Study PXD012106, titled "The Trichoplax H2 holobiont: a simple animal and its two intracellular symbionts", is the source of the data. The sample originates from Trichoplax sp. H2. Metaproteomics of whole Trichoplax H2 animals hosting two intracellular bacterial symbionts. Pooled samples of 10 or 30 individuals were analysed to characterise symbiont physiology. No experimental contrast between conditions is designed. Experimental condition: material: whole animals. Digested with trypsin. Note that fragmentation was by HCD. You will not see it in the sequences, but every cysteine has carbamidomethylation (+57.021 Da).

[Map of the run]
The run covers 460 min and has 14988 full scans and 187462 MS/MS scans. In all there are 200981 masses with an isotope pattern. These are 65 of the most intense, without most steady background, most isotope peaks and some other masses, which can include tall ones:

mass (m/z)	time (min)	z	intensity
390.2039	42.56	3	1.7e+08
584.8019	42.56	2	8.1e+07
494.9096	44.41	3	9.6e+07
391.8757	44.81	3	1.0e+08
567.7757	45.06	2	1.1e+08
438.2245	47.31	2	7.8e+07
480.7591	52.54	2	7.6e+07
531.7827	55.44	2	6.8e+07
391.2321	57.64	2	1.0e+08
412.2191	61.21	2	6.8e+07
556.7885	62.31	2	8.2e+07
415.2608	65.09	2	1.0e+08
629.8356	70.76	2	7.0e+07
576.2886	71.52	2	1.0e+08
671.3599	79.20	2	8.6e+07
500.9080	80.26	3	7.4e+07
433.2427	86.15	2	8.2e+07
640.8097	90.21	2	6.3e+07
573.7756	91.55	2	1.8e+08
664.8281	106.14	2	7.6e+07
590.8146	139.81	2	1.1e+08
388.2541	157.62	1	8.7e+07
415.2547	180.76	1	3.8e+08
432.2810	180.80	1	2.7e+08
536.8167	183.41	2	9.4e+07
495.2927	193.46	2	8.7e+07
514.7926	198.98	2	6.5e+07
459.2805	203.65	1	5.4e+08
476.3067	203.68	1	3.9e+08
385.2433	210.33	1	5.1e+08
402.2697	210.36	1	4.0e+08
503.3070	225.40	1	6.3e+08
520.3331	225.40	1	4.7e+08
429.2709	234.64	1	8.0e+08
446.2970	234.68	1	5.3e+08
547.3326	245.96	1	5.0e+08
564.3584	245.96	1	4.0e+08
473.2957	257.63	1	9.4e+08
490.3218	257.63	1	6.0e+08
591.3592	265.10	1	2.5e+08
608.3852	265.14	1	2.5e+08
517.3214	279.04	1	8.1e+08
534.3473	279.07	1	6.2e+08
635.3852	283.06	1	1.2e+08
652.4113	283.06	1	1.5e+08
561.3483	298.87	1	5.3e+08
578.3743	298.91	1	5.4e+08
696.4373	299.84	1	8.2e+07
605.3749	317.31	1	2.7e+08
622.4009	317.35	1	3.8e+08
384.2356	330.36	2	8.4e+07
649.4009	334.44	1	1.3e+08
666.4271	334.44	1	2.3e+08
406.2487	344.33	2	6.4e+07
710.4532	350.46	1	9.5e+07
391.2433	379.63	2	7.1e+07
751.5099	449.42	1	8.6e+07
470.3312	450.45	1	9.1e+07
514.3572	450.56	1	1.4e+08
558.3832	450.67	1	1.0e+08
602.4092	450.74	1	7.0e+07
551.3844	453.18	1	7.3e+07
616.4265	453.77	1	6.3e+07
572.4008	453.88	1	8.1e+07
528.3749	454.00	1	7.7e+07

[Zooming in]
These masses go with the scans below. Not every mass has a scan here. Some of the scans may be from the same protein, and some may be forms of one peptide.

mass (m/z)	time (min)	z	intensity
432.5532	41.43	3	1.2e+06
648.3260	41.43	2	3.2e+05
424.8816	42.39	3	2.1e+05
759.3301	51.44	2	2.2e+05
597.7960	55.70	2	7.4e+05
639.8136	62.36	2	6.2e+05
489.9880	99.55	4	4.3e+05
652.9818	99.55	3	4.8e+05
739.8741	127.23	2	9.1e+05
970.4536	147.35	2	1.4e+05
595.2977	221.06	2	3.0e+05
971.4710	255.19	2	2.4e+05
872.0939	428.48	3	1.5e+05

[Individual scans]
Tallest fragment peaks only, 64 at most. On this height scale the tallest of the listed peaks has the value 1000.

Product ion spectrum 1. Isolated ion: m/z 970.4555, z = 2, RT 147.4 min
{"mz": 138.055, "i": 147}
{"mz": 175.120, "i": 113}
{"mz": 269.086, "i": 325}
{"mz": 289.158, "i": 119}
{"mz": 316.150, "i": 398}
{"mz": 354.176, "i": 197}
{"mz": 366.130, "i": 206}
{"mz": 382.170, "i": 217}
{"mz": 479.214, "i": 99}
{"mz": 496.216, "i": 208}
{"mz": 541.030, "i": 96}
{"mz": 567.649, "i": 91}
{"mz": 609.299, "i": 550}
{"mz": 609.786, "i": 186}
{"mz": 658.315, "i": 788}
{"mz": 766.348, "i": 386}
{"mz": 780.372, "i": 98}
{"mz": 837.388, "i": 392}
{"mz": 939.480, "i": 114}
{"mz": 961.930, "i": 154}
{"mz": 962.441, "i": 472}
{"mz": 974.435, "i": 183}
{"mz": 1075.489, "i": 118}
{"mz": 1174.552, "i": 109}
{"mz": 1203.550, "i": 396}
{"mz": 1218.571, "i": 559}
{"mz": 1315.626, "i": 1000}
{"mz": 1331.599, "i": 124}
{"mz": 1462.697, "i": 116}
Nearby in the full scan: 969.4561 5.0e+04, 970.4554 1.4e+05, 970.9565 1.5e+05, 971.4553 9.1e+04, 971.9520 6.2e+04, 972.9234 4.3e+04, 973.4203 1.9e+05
Rank 1: N[Ammonia-loss]NGINLQQTHASFENNR
Est. probability: 0.35
Lower-ranked matches: NN[Ammonia-loss]GINLQQTHASFENNR (0.35)
Protein: DDHD domain-containing protein (TRIADDRAFT_31284, B3S952, Trichoplax adhaerens), if the peptide is right
Fragment matches, assuming the first: 175.120 -> y1 | 289.158 -> y2 | 766.348 -> y6 | 837.388 -> y7 | 974.435 -> y8 | 1075.489 -> y9 | 1203.550 -> y10 | 1331.599 -> y11 | 269.086 -> b3 | 382.170 -> b4 | 496.216 -> b5 | 609.299 -> b6 | 1174.552 -> b11 | 479.214 -> y8-NH3++ | 354.176 -> a4 | 961.930 -> precursor-NH3++

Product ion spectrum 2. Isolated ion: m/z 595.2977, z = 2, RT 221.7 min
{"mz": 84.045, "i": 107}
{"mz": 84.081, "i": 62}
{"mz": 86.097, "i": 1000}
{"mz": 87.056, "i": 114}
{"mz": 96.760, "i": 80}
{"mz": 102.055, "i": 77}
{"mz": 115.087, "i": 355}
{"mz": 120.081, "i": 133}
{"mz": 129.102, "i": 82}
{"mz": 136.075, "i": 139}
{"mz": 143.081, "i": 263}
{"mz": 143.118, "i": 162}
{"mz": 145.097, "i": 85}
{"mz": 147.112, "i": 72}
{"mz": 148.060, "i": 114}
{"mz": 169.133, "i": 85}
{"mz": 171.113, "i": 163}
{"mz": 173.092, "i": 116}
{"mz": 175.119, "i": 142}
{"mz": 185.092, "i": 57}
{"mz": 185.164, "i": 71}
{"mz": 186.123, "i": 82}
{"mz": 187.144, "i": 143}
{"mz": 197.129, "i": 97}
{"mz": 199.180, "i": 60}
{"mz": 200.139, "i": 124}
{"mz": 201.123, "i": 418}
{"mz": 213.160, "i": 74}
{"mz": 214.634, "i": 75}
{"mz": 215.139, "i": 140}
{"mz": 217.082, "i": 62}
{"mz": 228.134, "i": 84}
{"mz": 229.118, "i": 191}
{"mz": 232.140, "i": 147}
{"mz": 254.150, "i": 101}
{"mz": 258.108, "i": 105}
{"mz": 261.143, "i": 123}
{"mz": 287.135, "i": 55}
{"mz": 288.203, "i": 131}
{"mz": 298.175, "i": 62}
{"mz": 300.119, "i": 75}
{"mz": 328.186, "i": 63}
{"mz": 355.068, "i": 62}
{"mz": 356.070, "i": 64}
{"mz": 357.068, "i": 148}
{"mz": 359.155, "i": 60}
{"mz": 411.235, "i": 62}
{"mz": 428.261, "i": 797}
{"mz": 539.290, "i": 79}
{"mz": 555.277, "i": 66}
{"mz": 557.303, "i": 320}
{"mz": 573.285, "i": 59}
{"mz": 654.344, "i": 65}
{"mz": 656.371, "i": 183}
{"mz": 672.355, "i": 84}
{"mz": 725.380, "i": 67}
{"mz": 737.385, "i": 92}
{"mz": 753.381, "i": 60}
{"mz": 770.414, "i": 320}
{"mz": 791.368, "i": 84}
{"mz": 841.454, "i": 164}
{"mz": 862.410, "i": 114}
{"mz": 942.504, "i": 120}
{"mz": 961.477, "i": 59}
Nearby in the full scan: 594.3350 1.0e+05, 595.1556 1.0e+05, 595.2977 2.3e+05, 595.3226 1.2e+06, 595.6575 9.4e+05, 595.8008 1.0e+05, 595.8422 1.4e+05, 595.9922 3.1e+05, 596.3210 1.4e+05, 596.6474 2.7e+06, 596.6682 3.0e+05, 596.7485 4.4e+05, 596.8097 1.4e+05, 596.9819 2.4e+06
Rank 1: DIVACVEDLR
Est. probability: 0.99
Lower-ranked matches: none in contention
Protein: DDHD domain-containing protein (TRIADDRAFT_31284, B3S952, Trichoplax adhaerens)
Fragment matches: 175.119 -> y1 | 288.203 -> y2 | 791.368 -> y6 | 862.410 -> y7 | 961.477 -> y8 | 229.118 -> b2 | 328.186 -> b3 | 201.123 -> a2 | 84.045 -> immonium E-H2O | 86.097 -> immonium L/I | 102.055 -> immonium E
Probable co-eluting peptide: AADTTLVAVTANVEPVGR (3+, m/z 595.32): 143.081 -> b2 | 232.140 -> y2 | 258.108 -> b3 | 359.155 -> b4 | 428.261 -> y4 | 557.303 -> y5 | 573.285 -> b6 | 656.371 -> y6 | 672.355 -> b7 | 770.414 -> y7 | 841.454 -> y8 | 942.504 -> y9

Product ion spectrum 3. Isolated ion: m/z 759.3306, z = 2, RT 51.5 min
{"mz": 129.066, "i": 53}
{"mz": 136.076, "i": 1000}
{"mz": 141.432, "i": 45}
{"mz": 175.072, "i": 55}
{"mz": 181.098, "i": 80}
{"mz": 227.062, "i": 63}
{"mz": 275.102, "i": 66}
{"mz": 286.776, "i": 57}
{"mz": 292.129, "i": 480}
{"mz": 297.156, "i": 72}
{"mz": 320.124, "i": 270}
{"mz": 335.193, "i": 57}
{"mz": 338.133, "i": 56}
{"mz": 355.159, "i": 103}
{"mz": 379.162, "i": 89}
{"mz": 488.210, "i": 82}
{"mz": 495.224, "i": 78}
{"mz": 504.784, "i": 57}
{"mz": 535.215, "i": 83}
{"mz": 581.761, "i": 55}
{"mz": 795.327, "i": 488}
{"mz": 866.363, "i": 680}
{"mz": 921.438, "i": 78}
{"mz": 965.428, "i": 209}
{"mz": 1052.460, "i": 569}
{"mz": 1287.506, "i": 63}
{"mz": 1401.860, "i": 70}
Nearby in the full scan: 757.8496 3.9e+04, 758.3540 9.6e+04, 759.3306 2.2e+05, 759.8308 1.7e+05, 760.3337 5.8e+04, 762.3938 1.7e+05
Rank 1: SSYQSVAGNECTSK
Est. probability: 0.99
Lower-ranked matches: none in contention
Protein: Uncharacterized protein (TRIADDRAFT_53339, B3RNY7, Trichoplax adhaerens)
Fragment matches: 335.193 -> y3 | 495.224 -> y4 | 795.327 -> y7 | 866.363 -> y8 | 965.428 -> y9 | 1052.460 -> y10 | 175.072 -> b2 | 338.133 -> b3 | 581.761 -> y11-H2O++ | 320.124 -> b3-H2O | 535.215 -> b5-H2O | 129.066 -> internal AG | 292.129 -> internal YQ | 379.162 -> internal SYQ | 136.076 -> immonium Y

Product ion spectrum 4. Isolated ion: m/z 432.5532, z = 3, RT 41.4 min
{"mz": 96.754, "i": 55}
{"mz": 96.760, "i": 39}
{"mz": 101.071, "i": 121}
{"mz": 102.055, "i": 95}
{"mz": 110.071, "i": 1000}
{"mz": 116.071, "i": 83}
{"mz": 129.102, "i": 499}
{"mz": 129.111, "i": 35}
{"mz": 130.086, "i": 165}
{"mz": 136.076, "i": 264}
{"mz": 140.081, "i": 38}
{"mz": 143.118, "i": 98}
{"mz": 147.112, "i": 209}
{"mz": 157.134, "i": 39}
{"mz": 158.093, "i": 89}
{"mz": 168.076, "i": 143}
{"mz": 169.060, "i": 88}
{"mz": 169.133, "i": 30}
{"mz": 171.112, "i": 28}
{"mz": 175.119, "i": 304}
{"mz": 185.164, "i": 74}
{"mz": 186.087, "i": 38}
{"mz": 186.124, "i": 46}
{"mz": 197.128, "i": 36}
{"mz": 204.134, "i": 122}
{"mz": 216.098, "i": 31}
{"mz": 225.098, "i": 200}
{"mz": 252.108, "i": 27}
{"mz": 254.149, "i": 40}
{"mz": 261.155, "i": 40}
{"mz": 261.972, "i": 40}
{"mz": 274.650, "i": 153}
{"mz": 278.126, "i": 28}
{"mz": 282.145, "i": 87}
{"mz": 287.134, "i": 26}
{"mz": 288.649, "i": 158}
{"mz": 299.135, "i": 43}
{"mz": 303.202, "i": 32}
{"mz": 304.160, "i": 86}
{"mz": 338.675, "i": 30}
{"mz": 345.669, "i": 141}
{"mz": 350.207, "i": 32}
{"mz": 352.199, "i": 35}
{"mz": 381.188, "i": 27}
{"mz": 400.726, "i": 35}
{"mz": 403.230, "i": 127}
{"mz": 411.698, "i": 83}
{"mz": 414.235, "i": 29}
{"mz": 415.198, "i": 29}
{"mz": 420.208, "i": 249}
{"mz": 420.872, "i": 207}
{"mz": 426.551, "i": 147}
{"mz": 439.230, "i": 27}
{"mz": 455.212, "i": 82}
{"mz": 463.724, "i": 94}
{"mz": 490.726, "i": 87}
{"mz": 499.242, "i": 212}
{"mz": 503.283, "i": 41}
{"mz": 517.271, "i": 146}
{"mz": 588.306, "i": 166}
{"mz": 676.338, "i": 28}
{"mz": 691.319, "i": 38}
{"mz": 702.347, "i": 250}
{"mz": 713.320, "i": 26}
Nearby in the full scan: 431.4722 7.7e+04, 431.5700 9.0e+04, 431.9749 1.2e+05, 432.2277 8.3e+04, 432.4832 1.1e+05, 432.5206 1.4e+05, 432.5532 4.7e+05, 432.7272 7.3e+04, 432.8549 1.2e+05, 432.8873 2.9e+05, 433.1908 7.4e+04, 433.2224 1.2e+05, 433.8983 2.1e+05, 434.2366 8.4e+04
Rank 1: QGLASHNANVER
Est. probability: 0.99
Lower-ranked matches: none in contention
Protein: DDHD domain-containing protein (TRIADDRAFT_31284, B3S952, Trichoplax adhaerens)
Fragment matches: 175.119 -> y1 | 304.160 -> y2 | 403.230 -> y3 | 517.271 -> y4 | 588.306 -> y5 | 702.347 -> y6 | 420.208 -> y7++ | 463.724 -> y8++ | 499.242 -> y9++ | 186.087 -> b2 | 287.134 -> y2-NH3 | 411.698 -> y7-NH3++ | 455.212 -> y8-NH3++ | 490.726 -> y9-NH3++ | 168.076 -> b2-H2O | 169.060 -> b2-NH3 | 282.145 -> b3-NH3 | 352.199 -> b4-H2O | 439.230 -> b5-H2O | 288.649 -> b6-H2O++ | 691.319 -> b7-NH3 | 345.669 -> b7-H2O++ | 381.188 -> b8-H2O++ | 101.071 -> a1 | 158.093 -> a2 | 426.551 -> precursor-H2O+++ | 143.118 -> internal GL-CO | 171.112 -> internal GL | 225.098 -> internal SH | 252.108 -> internal HN | 102.055 -> immonium E | 110.071 -> immonium H

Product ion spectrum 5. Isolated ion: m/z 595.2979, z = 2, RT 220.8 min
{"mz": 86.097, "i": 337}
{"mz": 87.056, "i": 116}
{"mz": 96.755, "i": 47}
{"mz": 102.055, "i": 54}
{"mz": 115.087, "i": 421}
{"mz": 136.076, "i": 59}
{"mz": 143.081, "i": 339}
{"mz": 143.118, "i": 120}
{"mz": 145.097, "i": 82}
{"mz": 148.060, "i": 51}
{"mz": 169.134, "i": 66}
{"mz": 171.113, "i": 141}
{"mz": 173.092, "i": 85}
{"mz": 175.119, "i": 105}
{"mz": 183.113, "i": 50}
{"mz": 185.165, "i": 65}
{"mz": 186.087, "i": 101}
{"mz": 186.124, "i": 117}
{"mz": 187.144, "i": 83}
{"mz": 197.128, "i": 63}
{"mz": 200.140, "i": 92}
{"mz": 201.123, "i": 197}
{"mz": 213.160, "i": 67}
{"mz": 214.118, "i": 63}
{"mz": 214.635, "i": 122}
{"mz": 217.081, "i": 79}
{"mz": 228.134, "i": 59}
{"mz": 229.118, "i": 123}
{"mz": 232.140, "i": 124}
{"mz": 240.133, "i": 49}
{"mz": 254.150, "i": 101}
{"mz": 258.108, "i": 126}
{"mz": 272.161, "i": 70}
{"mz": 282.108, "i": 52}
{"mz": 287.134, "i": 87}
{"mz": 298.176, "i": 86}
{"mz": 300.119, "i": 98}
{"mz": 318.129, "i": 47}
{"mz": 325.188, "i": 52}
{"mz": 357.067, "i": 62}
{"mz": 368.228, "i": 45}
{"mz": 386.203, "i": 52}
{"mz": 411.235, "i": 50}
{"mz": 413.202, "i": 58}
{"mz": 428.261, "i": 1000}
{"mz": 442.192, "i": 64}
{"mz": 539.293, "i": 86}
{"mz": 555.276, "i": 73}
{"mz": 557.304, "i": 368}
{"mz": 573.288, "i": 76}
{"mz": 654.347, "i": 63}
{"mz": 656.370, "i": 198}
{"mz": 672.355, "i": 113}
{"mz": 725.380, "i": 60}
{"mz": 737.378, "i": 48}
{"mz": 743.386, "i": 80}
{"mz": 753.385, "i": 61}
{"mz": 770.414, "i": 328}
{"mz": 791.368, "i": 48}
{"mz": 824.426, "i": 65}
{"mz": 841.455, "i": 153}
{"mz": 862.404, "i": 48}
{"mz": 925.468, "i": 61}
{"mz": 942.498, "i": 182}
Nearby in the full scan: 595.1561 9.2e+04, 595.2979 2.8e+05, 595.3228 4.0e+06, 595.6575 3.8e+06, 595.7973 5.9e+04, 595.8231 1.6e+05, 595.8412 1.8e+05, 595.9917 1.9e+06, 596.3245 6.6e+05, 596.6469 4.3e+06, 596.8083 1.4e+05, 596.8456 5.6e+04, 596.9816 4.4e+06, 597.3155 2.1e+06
The same precursor as scan 2. The peaks in common include that scan's b2, y1, y6 and y7.
Rank 1: DIVACVEDLR
Est. probability: 0.90
Lower-ranked matches: none in contention
Protein: DDHD domain-containing protein (TRIADDRAFT_31284, B3S952, Trichoplax adhaerens)
Fragment matches: 175.119 -> y1 | 791.368 -> y6 | 862.404 -> y7 | 229.118 -> b2 | 386.203 -> y3-NH3 | 201.123 -> a2 | 86.097 -> immonium L/I | 102.055 -> immonium E
Probable co-eluting peptide: AADTTLVAVTANVEPVGR (3+, m/z 595.32): 143.081 -> b2 | 232.140 -> y2 | 258.108 -> b3 | 428.261 -> y4 | 557.304 -> y5 | 573.288 -> b6 | 656.370 -> y6 | 672.355 -> b7 | 770.414 -> y7 | 841.455 -> y8 | 942.498 -> y9

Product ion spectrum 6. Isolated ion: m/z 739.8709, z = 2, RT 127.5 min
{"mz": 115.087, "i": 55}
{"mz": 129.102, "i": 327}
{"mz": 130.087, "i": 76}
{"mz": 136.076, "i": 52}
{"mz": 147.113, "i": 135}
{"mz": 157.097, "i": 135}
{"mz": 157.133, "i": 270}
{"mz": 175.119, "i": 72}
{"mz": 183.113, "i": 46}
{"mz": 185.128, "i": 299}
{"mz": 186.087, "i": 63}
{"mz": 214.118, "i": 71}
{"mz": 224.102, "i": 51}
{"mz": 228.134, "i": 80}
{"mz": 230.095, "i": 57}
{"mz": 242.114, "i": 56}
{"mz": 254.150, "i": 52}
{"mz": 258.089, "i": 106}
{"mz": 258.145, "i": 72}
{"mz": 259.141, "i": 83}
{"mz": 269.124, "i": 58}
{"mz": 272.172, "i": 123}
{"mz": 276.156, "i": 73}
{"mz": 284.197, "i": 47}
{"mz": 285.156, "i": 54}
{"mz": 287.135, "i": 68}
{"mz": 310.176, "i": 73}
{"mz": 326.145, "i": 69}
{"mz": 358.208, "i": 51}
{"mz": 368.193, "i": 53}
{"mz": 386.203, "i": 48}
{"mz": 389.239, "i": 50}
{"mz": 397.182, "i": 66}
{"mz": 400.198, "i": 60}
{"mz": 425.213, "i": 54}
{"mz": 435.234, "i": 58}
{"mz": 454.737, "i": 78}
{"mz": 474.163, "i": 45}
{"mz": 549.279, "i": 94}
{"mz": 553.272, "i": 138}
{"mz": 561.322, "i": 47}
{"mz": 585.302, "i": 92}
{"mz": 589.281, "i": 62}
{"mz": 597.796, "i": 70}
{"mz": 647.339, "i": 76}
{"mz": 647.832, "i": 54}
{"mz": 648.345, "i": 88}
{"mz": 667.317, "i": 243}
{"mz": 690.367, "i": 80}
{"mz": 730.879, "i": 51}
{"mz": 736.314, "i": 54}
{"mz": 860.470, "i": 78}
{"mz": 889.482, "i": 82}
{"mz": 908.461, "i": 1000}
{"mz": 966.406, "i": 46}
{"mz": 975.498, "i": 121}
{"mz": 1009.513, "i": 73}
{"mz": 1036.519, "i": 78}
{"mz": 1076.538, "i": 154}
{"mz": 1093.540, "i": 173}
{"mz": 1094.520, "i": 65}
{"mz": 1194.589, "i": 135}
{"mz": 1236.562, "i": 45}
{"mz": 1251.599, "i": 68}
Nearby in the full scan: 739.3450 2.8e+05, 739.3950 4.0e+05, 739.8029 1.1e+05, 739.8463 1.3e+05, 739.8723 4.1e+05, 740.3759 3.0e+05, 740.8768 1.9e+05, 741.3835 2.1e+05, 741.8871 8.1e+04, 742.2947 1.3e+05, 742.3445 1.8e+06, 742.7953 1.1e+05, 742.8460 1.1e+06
Rank 1: GVAGTGQPYVNYPR
Est. probability: 0.99
Lower-ranked matches: none in contention
Protein: DDHD domain-containing protein (TRIADDRAFT_31284, B3S952, Trichoplax adhaerens)
Fragment matches: 175.119 -> y1 | 272.172 -> y2 | 435.234 -> y3 | 549.279 -> y4 | 648.345 -> y5 | 908.461 -> y7 | 454.737 -> y7++ | 1036.519 -> y8 | 1093.540 -> y9 | 1194.589 -> y10 | 597.796 -> y10++ | 1251.599 -> y11 | 157.097 -> b2 | 228.134 -> b3 | 285.156 -> b4 | 386.203 -> b5 | 589.281 -> y10-NH3++ | 368.193 -> b5-H2O | 425.213 -> b6-H2O | 553.272 -> b7-H2O | 129.102 -> a2 | 358.208 -> a5 | 186.087 -> internal GQ | 214.118 -> internal VN | 269.124 -> internal TGQ-H2O | 287.135 -> internal TGQ | 136.076 -> immonium Y
Probable co-eluting peptide: SGPCTDAVETAIEK (2+, m/z 739.34): 147.113 -> y1 | 242.114 -> b3 | 276.156 -> y2 | 389.239 -> y3 | 561.322 -> y5 | 690.367 -> y6 | 860.470 -> y8 | 975.498 -> y9 | 1076.538 -> y10

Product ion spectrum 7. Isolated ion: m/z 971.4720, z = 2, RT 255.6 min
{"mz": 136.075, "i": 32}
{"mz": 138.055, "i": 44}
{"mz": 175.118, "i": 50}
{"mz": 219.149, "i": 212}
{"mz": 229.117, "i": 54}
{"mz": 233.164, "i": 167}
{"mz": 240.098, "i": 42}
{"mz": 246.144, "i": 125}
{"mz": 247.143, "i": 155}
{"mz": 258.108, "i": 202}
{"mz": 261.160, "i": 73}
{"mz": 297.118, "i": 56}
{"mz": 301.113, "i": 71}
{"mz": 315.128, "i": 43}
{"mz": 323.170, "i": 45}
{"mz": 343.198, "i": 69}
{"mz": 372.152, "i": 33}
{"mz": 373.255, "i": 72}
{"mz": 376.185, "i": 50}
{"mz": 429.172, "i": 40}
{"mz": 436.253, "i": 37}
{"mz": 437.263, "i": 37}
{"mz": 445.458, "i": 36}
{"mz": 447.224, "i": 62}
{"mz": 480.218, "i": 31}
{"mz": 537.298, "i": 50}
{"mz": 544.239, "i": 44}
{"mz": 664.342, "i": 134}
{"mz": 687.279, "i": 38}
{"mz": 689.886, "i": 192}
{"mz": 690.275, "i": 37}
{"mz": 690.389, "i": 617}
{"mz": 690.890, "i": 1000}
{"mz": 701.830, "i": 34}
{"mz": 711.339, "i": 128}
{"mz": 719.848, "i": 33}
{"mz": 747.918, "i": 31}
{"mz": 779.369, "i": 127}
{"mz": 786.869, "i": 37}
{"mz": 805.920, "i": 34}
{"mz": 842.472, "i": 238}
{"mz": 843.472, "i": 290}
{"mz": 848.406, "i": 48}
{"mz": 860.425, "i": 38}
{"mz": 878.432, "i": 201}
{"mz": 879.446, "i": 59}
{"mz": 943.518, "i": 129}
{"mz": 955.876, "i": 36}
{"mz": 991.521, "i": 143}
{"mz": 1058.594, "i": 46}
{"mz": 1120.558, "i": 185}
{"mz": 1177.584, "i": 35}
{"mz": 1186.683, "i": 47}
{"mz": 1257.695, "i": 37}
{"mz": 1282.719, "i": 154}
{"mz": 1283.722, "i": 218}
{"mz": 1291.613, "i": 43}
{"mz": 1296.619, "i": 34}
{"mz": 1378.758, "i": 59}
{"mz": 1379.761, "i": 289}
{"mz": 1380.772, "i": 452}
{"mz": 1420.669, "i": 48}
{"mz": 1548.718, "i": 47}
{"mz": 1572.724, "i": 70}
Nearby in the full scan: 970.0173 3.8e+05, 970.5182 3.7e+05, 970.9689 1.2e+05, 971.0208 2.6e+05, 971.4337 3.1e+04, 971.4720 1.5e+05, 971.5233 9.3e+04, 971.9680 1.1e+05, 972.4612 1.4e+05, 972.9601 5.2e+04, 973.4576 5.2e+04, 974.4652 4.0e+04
Rank 1: unidentified
Several fragments fit a peptide of similar m/z: FVEANPPQLTPGLSDVVR (2+, m/z 970.02): 175.118 -> y1 | 247.143 -> b2 | 373.255 -> y3 | 376.185 -> b3 | 447.224 -> b4 | 842.472 -> y8 | 943.518 -> y9

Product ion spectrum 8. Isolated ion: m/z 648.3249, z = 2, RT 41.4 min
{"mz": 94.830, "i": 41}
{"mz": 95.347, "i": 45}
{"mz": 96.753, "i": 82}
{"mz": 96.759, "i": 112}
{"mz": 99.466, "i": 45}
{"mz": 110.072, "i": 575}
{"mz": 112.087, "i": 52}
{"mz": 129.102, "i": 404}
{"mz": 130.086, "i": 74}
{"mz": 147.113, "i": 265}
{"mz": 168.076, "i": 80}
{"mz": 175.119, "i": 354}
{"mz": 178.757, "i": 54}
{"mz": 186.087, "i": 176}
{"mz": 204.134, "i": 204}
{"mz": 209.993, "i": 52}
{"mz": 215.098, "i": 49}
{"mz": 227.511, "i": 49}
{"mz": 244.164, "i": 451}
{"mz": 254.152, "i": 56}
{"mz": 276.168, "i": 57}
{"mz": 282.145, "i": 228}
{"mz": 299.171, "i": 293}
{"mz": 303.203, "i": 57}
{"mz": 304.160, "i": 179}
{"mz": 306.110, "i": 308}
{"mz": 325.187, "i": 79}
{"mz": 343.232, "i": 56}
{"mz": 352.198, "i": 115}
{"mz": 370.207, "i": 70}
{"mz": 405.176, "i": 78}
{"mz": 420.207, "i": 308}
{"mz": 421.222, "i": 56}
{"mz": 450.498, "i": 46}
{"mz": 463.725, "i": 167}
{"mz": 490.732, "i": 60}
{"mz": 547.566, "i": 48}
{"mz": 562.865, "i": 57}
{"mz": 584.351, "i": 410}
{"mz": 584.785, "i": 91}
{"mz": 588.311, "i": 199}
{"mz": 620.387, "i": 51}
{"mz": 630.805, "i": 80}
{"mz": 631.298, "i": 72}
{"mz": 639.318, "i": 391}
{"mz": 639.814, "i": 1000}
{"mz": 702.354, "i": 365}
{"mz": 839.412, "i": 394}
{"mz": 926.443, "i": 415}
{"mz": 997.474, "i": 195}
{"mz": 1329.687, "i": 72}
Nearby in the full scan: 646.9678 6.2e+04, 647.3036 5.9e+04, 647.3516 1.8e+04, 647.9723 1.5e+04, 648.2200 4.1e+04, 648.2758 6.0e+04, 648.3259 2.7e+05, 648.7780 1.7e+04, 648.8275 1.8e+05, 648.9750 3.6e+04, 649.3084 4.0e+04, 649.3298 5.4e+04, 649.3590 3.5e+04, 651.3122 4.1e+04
Same neutral mass as scan 4, in a different charge state and at about the same time. Shared peaks include that scan's b2, y1, y2, y5, y6, y7++ and y8++.
Rank 1: QGLASHNANVER
Est. probability: 0.99
Lower-ranked matches: none in contention
Protein: DDHD domain-containing protein (TRIADDRAFT_31284, B3S952, Trichoplax adhaerens)
Fragment matches: 175.119 -> y1 | 304.160 -> y2 | 588.311 -> y5 | 702.354 -> y6 | 839.412 -> y7 | 420.207 -> y7++ | 926.443 -> y8 | 463.725 -> y8++ | 997.474 -> y9 | 186.087 -> b2 | 299.171 -> b3 | 370.207 -> b4 | 490.732 -> y9-NH3++ | 168.076 -> b2-H2O | 282.145 -> b3-NH3 | 352.198 -> b4-H2O | 639.318 -> precursor-H2O++ | 639.814 -> precursor-NH3++ | 110.072 -> immonium H | 112.087 -> immonium R-NH3

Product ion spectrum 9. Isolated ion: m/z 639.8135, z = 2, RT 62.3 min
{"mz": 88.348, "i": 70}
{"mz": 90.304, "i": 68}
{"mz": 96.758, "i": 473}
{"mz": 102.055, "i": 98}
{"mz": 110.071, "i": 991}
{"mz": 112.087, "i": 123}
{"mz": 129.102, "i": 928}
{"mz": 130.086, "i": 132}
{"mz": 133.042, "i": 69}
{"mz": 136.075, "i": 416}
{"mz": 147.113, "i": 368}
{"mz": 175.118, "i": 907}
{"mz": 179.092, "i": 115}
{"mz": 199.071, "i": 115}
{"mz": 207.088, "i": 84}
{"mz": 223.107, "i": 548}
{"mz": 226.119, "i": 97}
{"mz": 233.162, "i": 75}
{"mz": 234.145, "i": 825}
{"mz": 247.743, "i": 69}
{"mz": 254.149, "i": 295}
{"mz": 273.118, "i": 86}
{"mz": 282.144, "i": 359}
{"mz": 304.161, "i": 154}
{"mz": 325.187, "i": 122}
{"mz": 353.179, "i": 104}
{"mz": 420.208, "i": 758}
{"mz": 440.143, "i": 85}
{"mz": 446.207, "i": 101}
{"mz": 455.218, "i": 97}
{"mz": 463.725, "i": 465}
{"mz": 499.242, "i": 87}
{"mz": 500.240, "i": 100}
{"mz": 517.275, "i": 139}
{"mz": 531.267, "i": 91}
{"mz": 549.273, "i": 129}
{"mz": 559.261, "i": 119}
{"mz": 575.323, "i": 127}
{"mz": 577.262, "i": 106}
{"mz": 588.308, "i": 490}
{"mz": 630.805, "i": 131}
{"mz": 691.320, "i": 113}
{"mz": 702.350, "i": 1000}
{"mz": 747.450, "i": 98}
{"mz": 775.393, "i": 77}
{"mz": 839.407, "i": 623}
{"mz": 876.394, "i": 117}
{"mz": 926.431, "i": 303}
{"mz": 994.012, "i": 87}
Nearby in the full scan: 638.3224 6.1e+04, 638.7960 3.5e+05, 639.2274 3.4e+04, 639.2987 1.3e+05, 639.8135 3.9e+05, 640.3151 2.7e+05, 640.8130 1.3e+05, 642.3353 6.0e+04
Against scan 8, this peptide measures about 17.02 Da lighter. Shared peaks include that scan's y1, y2, y5, y6, y7, y7++, y8 and y8++. Moved by the same mass: scan 8's b3 to 282.144, b4 to 353.179.
Rank 1: [Gln->pyro-Glu]-QGLASHNANVER
Est. probability: 0.99
Lower-ranked matches: none in contention
Protein: DDHD domain-containing protein (TRIADDRAFT_31284, B3S952, Trichoplax adhaerens)
Fragment matches: 175.118 -> y1 | 304.161 -> y2 | 517.275 -> y4 | 588.308 -> y5 | 702.350 -> y6 | 839.407 -> y7 | 420.208 -> y7++ | 926.431 -> y8 | 463.725 -> y8++ | 499.242 -> y9++ | 282.144 -> b3 | 353.179 -> b4 | 691.320 -> b7 | 876.394 -> b9 | 500.240 -> y4-NH3 | 559.261 -> b6-H2O | 254.149 -> a3 | 325.187 -> a4 | 630.805 -> precursor-H2O++ | 102.055 -> immonium E | 110.071 -> immonium H | 112.087 -> immonium R-NH3

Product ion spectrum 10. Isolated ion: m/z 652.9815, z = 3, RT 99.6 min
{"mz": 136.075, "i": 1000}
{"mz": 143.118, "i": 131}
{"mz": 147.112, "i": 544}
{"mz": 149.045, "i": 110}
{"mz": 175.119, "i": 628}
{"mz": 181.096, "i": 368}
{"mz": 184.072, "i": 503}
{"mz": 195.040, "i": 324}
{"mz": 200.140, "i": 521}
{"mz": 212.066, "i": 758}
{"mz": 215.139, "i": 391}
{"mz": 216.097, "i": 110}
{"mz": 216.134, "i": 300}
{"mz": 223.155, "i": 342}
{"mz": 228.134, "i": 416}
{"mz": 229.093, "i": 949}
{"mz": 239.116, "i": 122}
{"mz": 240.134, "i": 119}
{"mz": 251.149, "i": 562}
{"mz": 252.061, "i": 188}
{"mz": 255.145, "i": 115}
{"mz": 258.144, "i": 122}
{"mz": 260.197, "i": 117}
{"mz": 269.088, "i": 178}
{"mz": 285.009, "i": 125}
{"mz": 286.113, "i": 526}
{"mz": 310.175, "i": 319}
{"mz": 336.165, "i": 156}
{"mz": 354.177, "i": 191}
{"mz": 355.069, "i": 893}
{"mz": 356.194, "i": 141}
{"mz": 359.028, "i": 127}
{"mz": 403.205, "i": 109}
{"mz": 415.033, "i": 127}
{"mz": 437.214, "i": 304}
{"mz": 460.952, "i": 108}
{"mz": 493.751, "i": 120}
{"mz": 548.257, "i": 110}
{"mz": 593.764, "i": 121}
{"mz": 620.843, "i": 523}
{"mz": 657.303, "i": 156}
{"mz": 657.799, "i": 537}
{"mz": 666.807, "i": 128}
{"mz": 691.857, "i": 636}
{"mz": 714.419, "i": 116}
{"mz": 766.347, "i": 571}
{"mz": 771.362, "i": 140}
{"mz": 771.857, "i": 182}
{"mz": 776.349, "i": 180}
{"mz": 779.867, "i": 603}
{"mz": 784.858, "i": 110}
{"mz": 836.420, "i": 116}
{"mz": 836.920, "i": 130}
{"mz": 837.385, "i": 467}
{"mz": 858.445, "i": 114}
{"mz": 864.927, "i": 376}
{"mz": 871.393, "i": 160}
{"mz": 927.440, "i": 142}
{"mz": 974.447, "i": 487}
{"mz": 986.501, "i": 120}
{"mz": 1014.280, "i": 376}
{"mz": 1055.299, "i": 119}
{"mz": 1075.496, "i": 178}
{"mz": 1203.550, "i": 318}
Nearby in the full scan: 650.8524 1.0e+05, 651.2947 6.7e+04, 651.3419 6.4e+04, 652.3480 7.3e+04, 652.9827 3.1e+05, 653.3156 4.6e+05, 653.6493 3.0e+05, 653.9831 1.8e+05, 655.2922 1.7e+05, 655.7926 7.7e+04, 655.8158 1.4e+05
Rank 1: NNGINLQQTHASFENNR
Est. probability: 0.99
Lower-ranked matches: none in contention
Protein: DDHD domain-containing protein (TRIADDRAFT_31284, B3S952, Trichoplax adhaerens)
Fragment matches: 175.119 -> y1 | 403.205 -> y3 | 766.347 -> y6 | 837.385 -> y7 | 974.447 -> y8 | 1075.496 -> y9 | 1203.550 -> y10 | 779.867 -> y13++ | 836.420 -> y14++ | 864.927 -> y15++ | 229.093 -> b2 | 286.113 -> b3 | 593.764 -> y10-NH3++ | 657.303 -> y11-H2O++ | 657.799 -> y11-NH3++ | 771.362 -> y13-NH3++ | 212.066 -> b2-NH3 | 269.088 -> b3-NH3 | 356.194 -> internal NLQ | 771.857 -> y13-NH3++ M+1 | 836.920 -> y14++ M+1

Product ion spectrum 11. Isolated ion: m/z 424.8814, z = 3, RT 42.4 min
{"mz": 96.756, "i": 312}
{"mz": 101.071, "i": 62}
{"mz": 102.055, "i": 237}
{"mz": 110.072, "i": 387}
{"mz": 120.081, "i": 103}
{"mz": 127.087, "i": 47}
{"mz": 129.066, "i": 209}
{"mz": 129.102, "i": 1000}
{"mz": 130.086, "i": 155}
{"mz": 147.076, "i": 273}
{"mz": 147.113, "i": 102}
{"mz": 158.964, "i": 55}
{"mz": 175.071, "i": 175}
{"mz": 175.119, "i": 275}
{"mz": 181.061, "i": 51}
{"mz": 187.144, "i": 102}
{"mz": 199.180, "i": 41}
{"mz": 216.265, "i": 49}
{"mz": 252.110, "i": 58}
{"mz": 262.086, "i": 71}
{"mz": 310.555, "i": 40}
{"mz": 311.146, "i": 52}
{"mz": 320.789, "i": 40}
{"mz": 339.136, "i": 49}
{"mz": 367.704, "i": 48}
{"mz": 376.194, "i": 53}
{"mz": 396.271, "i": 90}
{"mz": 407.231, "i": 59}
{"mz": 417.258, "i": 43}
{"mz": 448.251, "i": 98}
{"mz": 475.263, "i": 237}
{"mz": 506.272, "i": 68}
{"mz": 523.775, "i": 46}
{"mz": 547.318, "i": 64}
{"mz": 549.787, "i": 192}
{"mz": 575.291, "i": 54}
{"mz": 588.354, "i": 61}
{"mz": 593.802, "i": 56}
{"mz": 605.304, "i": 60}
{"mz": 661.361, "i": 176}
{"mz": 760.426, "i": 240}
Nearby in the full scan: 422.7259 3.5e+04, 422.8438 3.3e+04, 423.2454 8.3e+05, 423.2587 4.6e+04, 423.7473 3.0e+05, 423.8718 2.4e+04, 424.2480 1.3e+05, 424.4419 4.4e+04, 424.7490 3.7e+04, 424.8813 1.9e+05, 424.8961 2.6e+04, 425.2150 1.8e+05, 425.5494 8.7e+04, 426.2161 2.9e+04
Rank 1: SSSGGHVNVSSVR
Est. probability: 0.99
Lower-ranked matches: none in contention
Protein: Uncharacterized protein (TRIADDRAFT_53339, B3RNY7, Trichoplax adhaerens)
Fragment matches: 175.119 -> y1 | 448.251 -> y4 | 547.318 -> y5 | 661.361 -> y6 | 760.426 -> y7 | 506.272 -> y10++ | 549.787 -> y11++ | 175.071 -> b2 | 147.076 -> a2 | 252.110 -> internal GGH | 110.072 -> immonium H

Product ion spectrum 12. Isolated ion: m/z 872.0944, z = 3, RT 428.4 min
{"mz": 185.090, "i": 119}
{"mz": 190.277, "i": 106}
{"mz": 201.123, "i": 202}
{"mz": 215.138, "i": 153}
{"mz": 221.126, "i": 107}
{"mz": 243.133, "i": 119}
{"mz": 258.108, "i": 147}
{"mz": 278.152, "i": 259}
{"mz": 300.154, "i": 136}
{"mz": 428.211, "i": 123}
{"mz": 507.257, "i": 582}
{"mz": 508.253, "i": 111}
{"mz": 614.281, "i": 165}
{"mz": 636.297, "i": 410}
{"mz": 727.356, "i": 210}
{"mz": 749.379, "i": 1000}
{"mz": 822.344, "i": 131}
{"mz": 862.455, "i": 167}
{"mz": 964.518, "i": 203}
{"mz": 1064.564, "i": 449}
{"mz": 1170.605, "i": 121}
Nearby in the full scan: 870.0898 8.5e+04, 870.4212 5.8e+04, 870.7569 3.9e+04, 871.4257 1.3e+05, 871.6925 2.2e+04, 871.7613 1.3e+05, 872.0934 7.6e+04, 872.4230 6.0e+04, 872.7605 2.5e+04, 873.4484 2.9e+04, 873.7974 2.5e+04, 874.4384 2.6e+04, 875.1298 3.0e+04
Rank 1: none found

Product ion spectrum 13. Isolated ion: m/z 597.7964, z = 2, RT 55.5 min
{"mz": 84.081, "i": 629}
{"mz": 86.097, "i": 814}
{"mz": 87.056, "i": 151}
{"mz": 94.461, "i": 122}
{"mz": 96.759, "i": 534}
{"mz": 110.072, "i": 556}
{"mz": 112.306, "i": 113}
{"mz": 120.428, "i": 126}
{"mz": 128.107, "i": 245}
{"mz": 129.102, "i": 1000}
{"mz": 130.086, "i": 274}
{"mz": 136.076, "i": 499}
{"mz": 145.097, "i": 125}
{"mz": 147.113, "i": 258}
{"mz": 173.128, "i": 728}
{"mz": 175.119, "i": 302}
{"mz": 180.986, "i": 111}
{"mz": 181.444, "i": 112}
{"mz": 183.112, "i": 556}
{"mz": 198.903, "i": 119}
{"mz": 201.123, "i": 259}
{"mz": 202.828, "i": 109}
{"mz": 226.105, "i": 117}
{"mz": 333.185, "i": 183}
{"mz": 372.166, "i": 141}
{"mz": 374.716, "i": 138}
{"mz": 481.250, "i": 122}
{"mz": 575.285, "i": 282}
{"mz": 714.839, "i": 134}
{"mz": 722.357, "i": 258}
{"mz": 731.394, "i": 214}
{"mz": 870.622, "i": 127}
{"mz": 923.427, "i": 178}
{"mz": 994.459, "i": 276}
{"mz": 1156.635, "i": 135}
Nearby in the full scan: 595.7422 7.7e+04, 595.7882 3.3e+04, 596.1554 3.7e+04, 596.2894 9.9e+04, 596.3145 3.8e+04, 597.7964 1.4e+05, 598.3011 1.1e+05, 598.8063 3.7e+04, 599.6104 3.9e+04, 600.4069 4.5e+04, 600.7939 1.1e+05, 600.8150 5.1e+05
Rank 1: VTASNFNQTGR
Est. probability: 0.99
Lower-ranked matches: none in contention
Protein: Uncharacterized protein (TRIADDRAFT_53339, B3RNY7, Trichoplax adhaerens)
Fragment matches: 175.119 -> y1 | 333.185 -> y3 | 575.285 -> y5 | 722.357 -> y6 | 923.427 -> y8 | 994.459 -> y9 | 201.123 -> b2 | 183.112 -> b2-H2O | 173.128 -> a2 | 87.056 -> immonium N

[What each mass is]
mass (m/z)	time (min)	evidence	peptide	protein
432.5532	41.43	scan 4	QGLASHNANVER	DDHD domain-containing protein (B3S952)
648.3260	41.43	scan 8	QGLASHNANVER	DDHD domain-containing protein (B3S952)
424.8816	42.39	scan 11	SSSGGHVNVSSVR	Uncharacterized protein (B3RNY7)
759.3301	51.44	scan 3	SSYQSVAGNECTSK	Uncharacterized protein (B3RNY7)
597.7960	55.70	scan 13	VTASNFNQTGR	Uncharacterized protein (B3RNY7)
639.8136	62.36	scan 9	[Gln->pyro-Glu]-QGLASHNANVER	DDHD domain-containing protein (B3S952)
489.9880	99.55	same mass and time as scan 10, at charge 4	NNGINLQQTHASFENNR	DDHD domain-containing protein (B3S952)
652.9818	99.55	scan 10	NNGINLQQTHASFENNR	DDHD domain-containing protein (B3S952)
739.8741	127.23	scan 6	GVAGTGQPYVNYPR	DDHD domain-containing protein (B3S952)
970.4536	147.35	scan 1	N[Ammonia-loss]NGINLQQTHASFENNR (only a guess)	DDHD domain-containing protein (B3S952), if the peptide is right
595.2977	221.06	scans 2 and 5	DIVACVEDLR	DDHD domain-containing protein (B3S952)
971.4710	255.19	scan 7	unassigned	-
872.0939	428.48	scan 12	unassigned	-

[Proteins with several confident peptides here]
- Scans 2, 4, 5, 6, 8, 9 and 10: 4 peptides of DDHD domain-containing protein (TRIADDRAFT_31284, B3S952, Trichoplax adhaerens). These scans cover residues 200-226, 423-434 and 440-453 of its 636 residues. Scan 1 may belong here too.
- Scans 3, 11 and 13: 3 peptides of Uncharacterized protein (TRIADDRAFT_53339, B3RNY7, Trichoplax adhaerens). These scans cover residues 4-16, 53-63 and 99-112 of its 246 residues.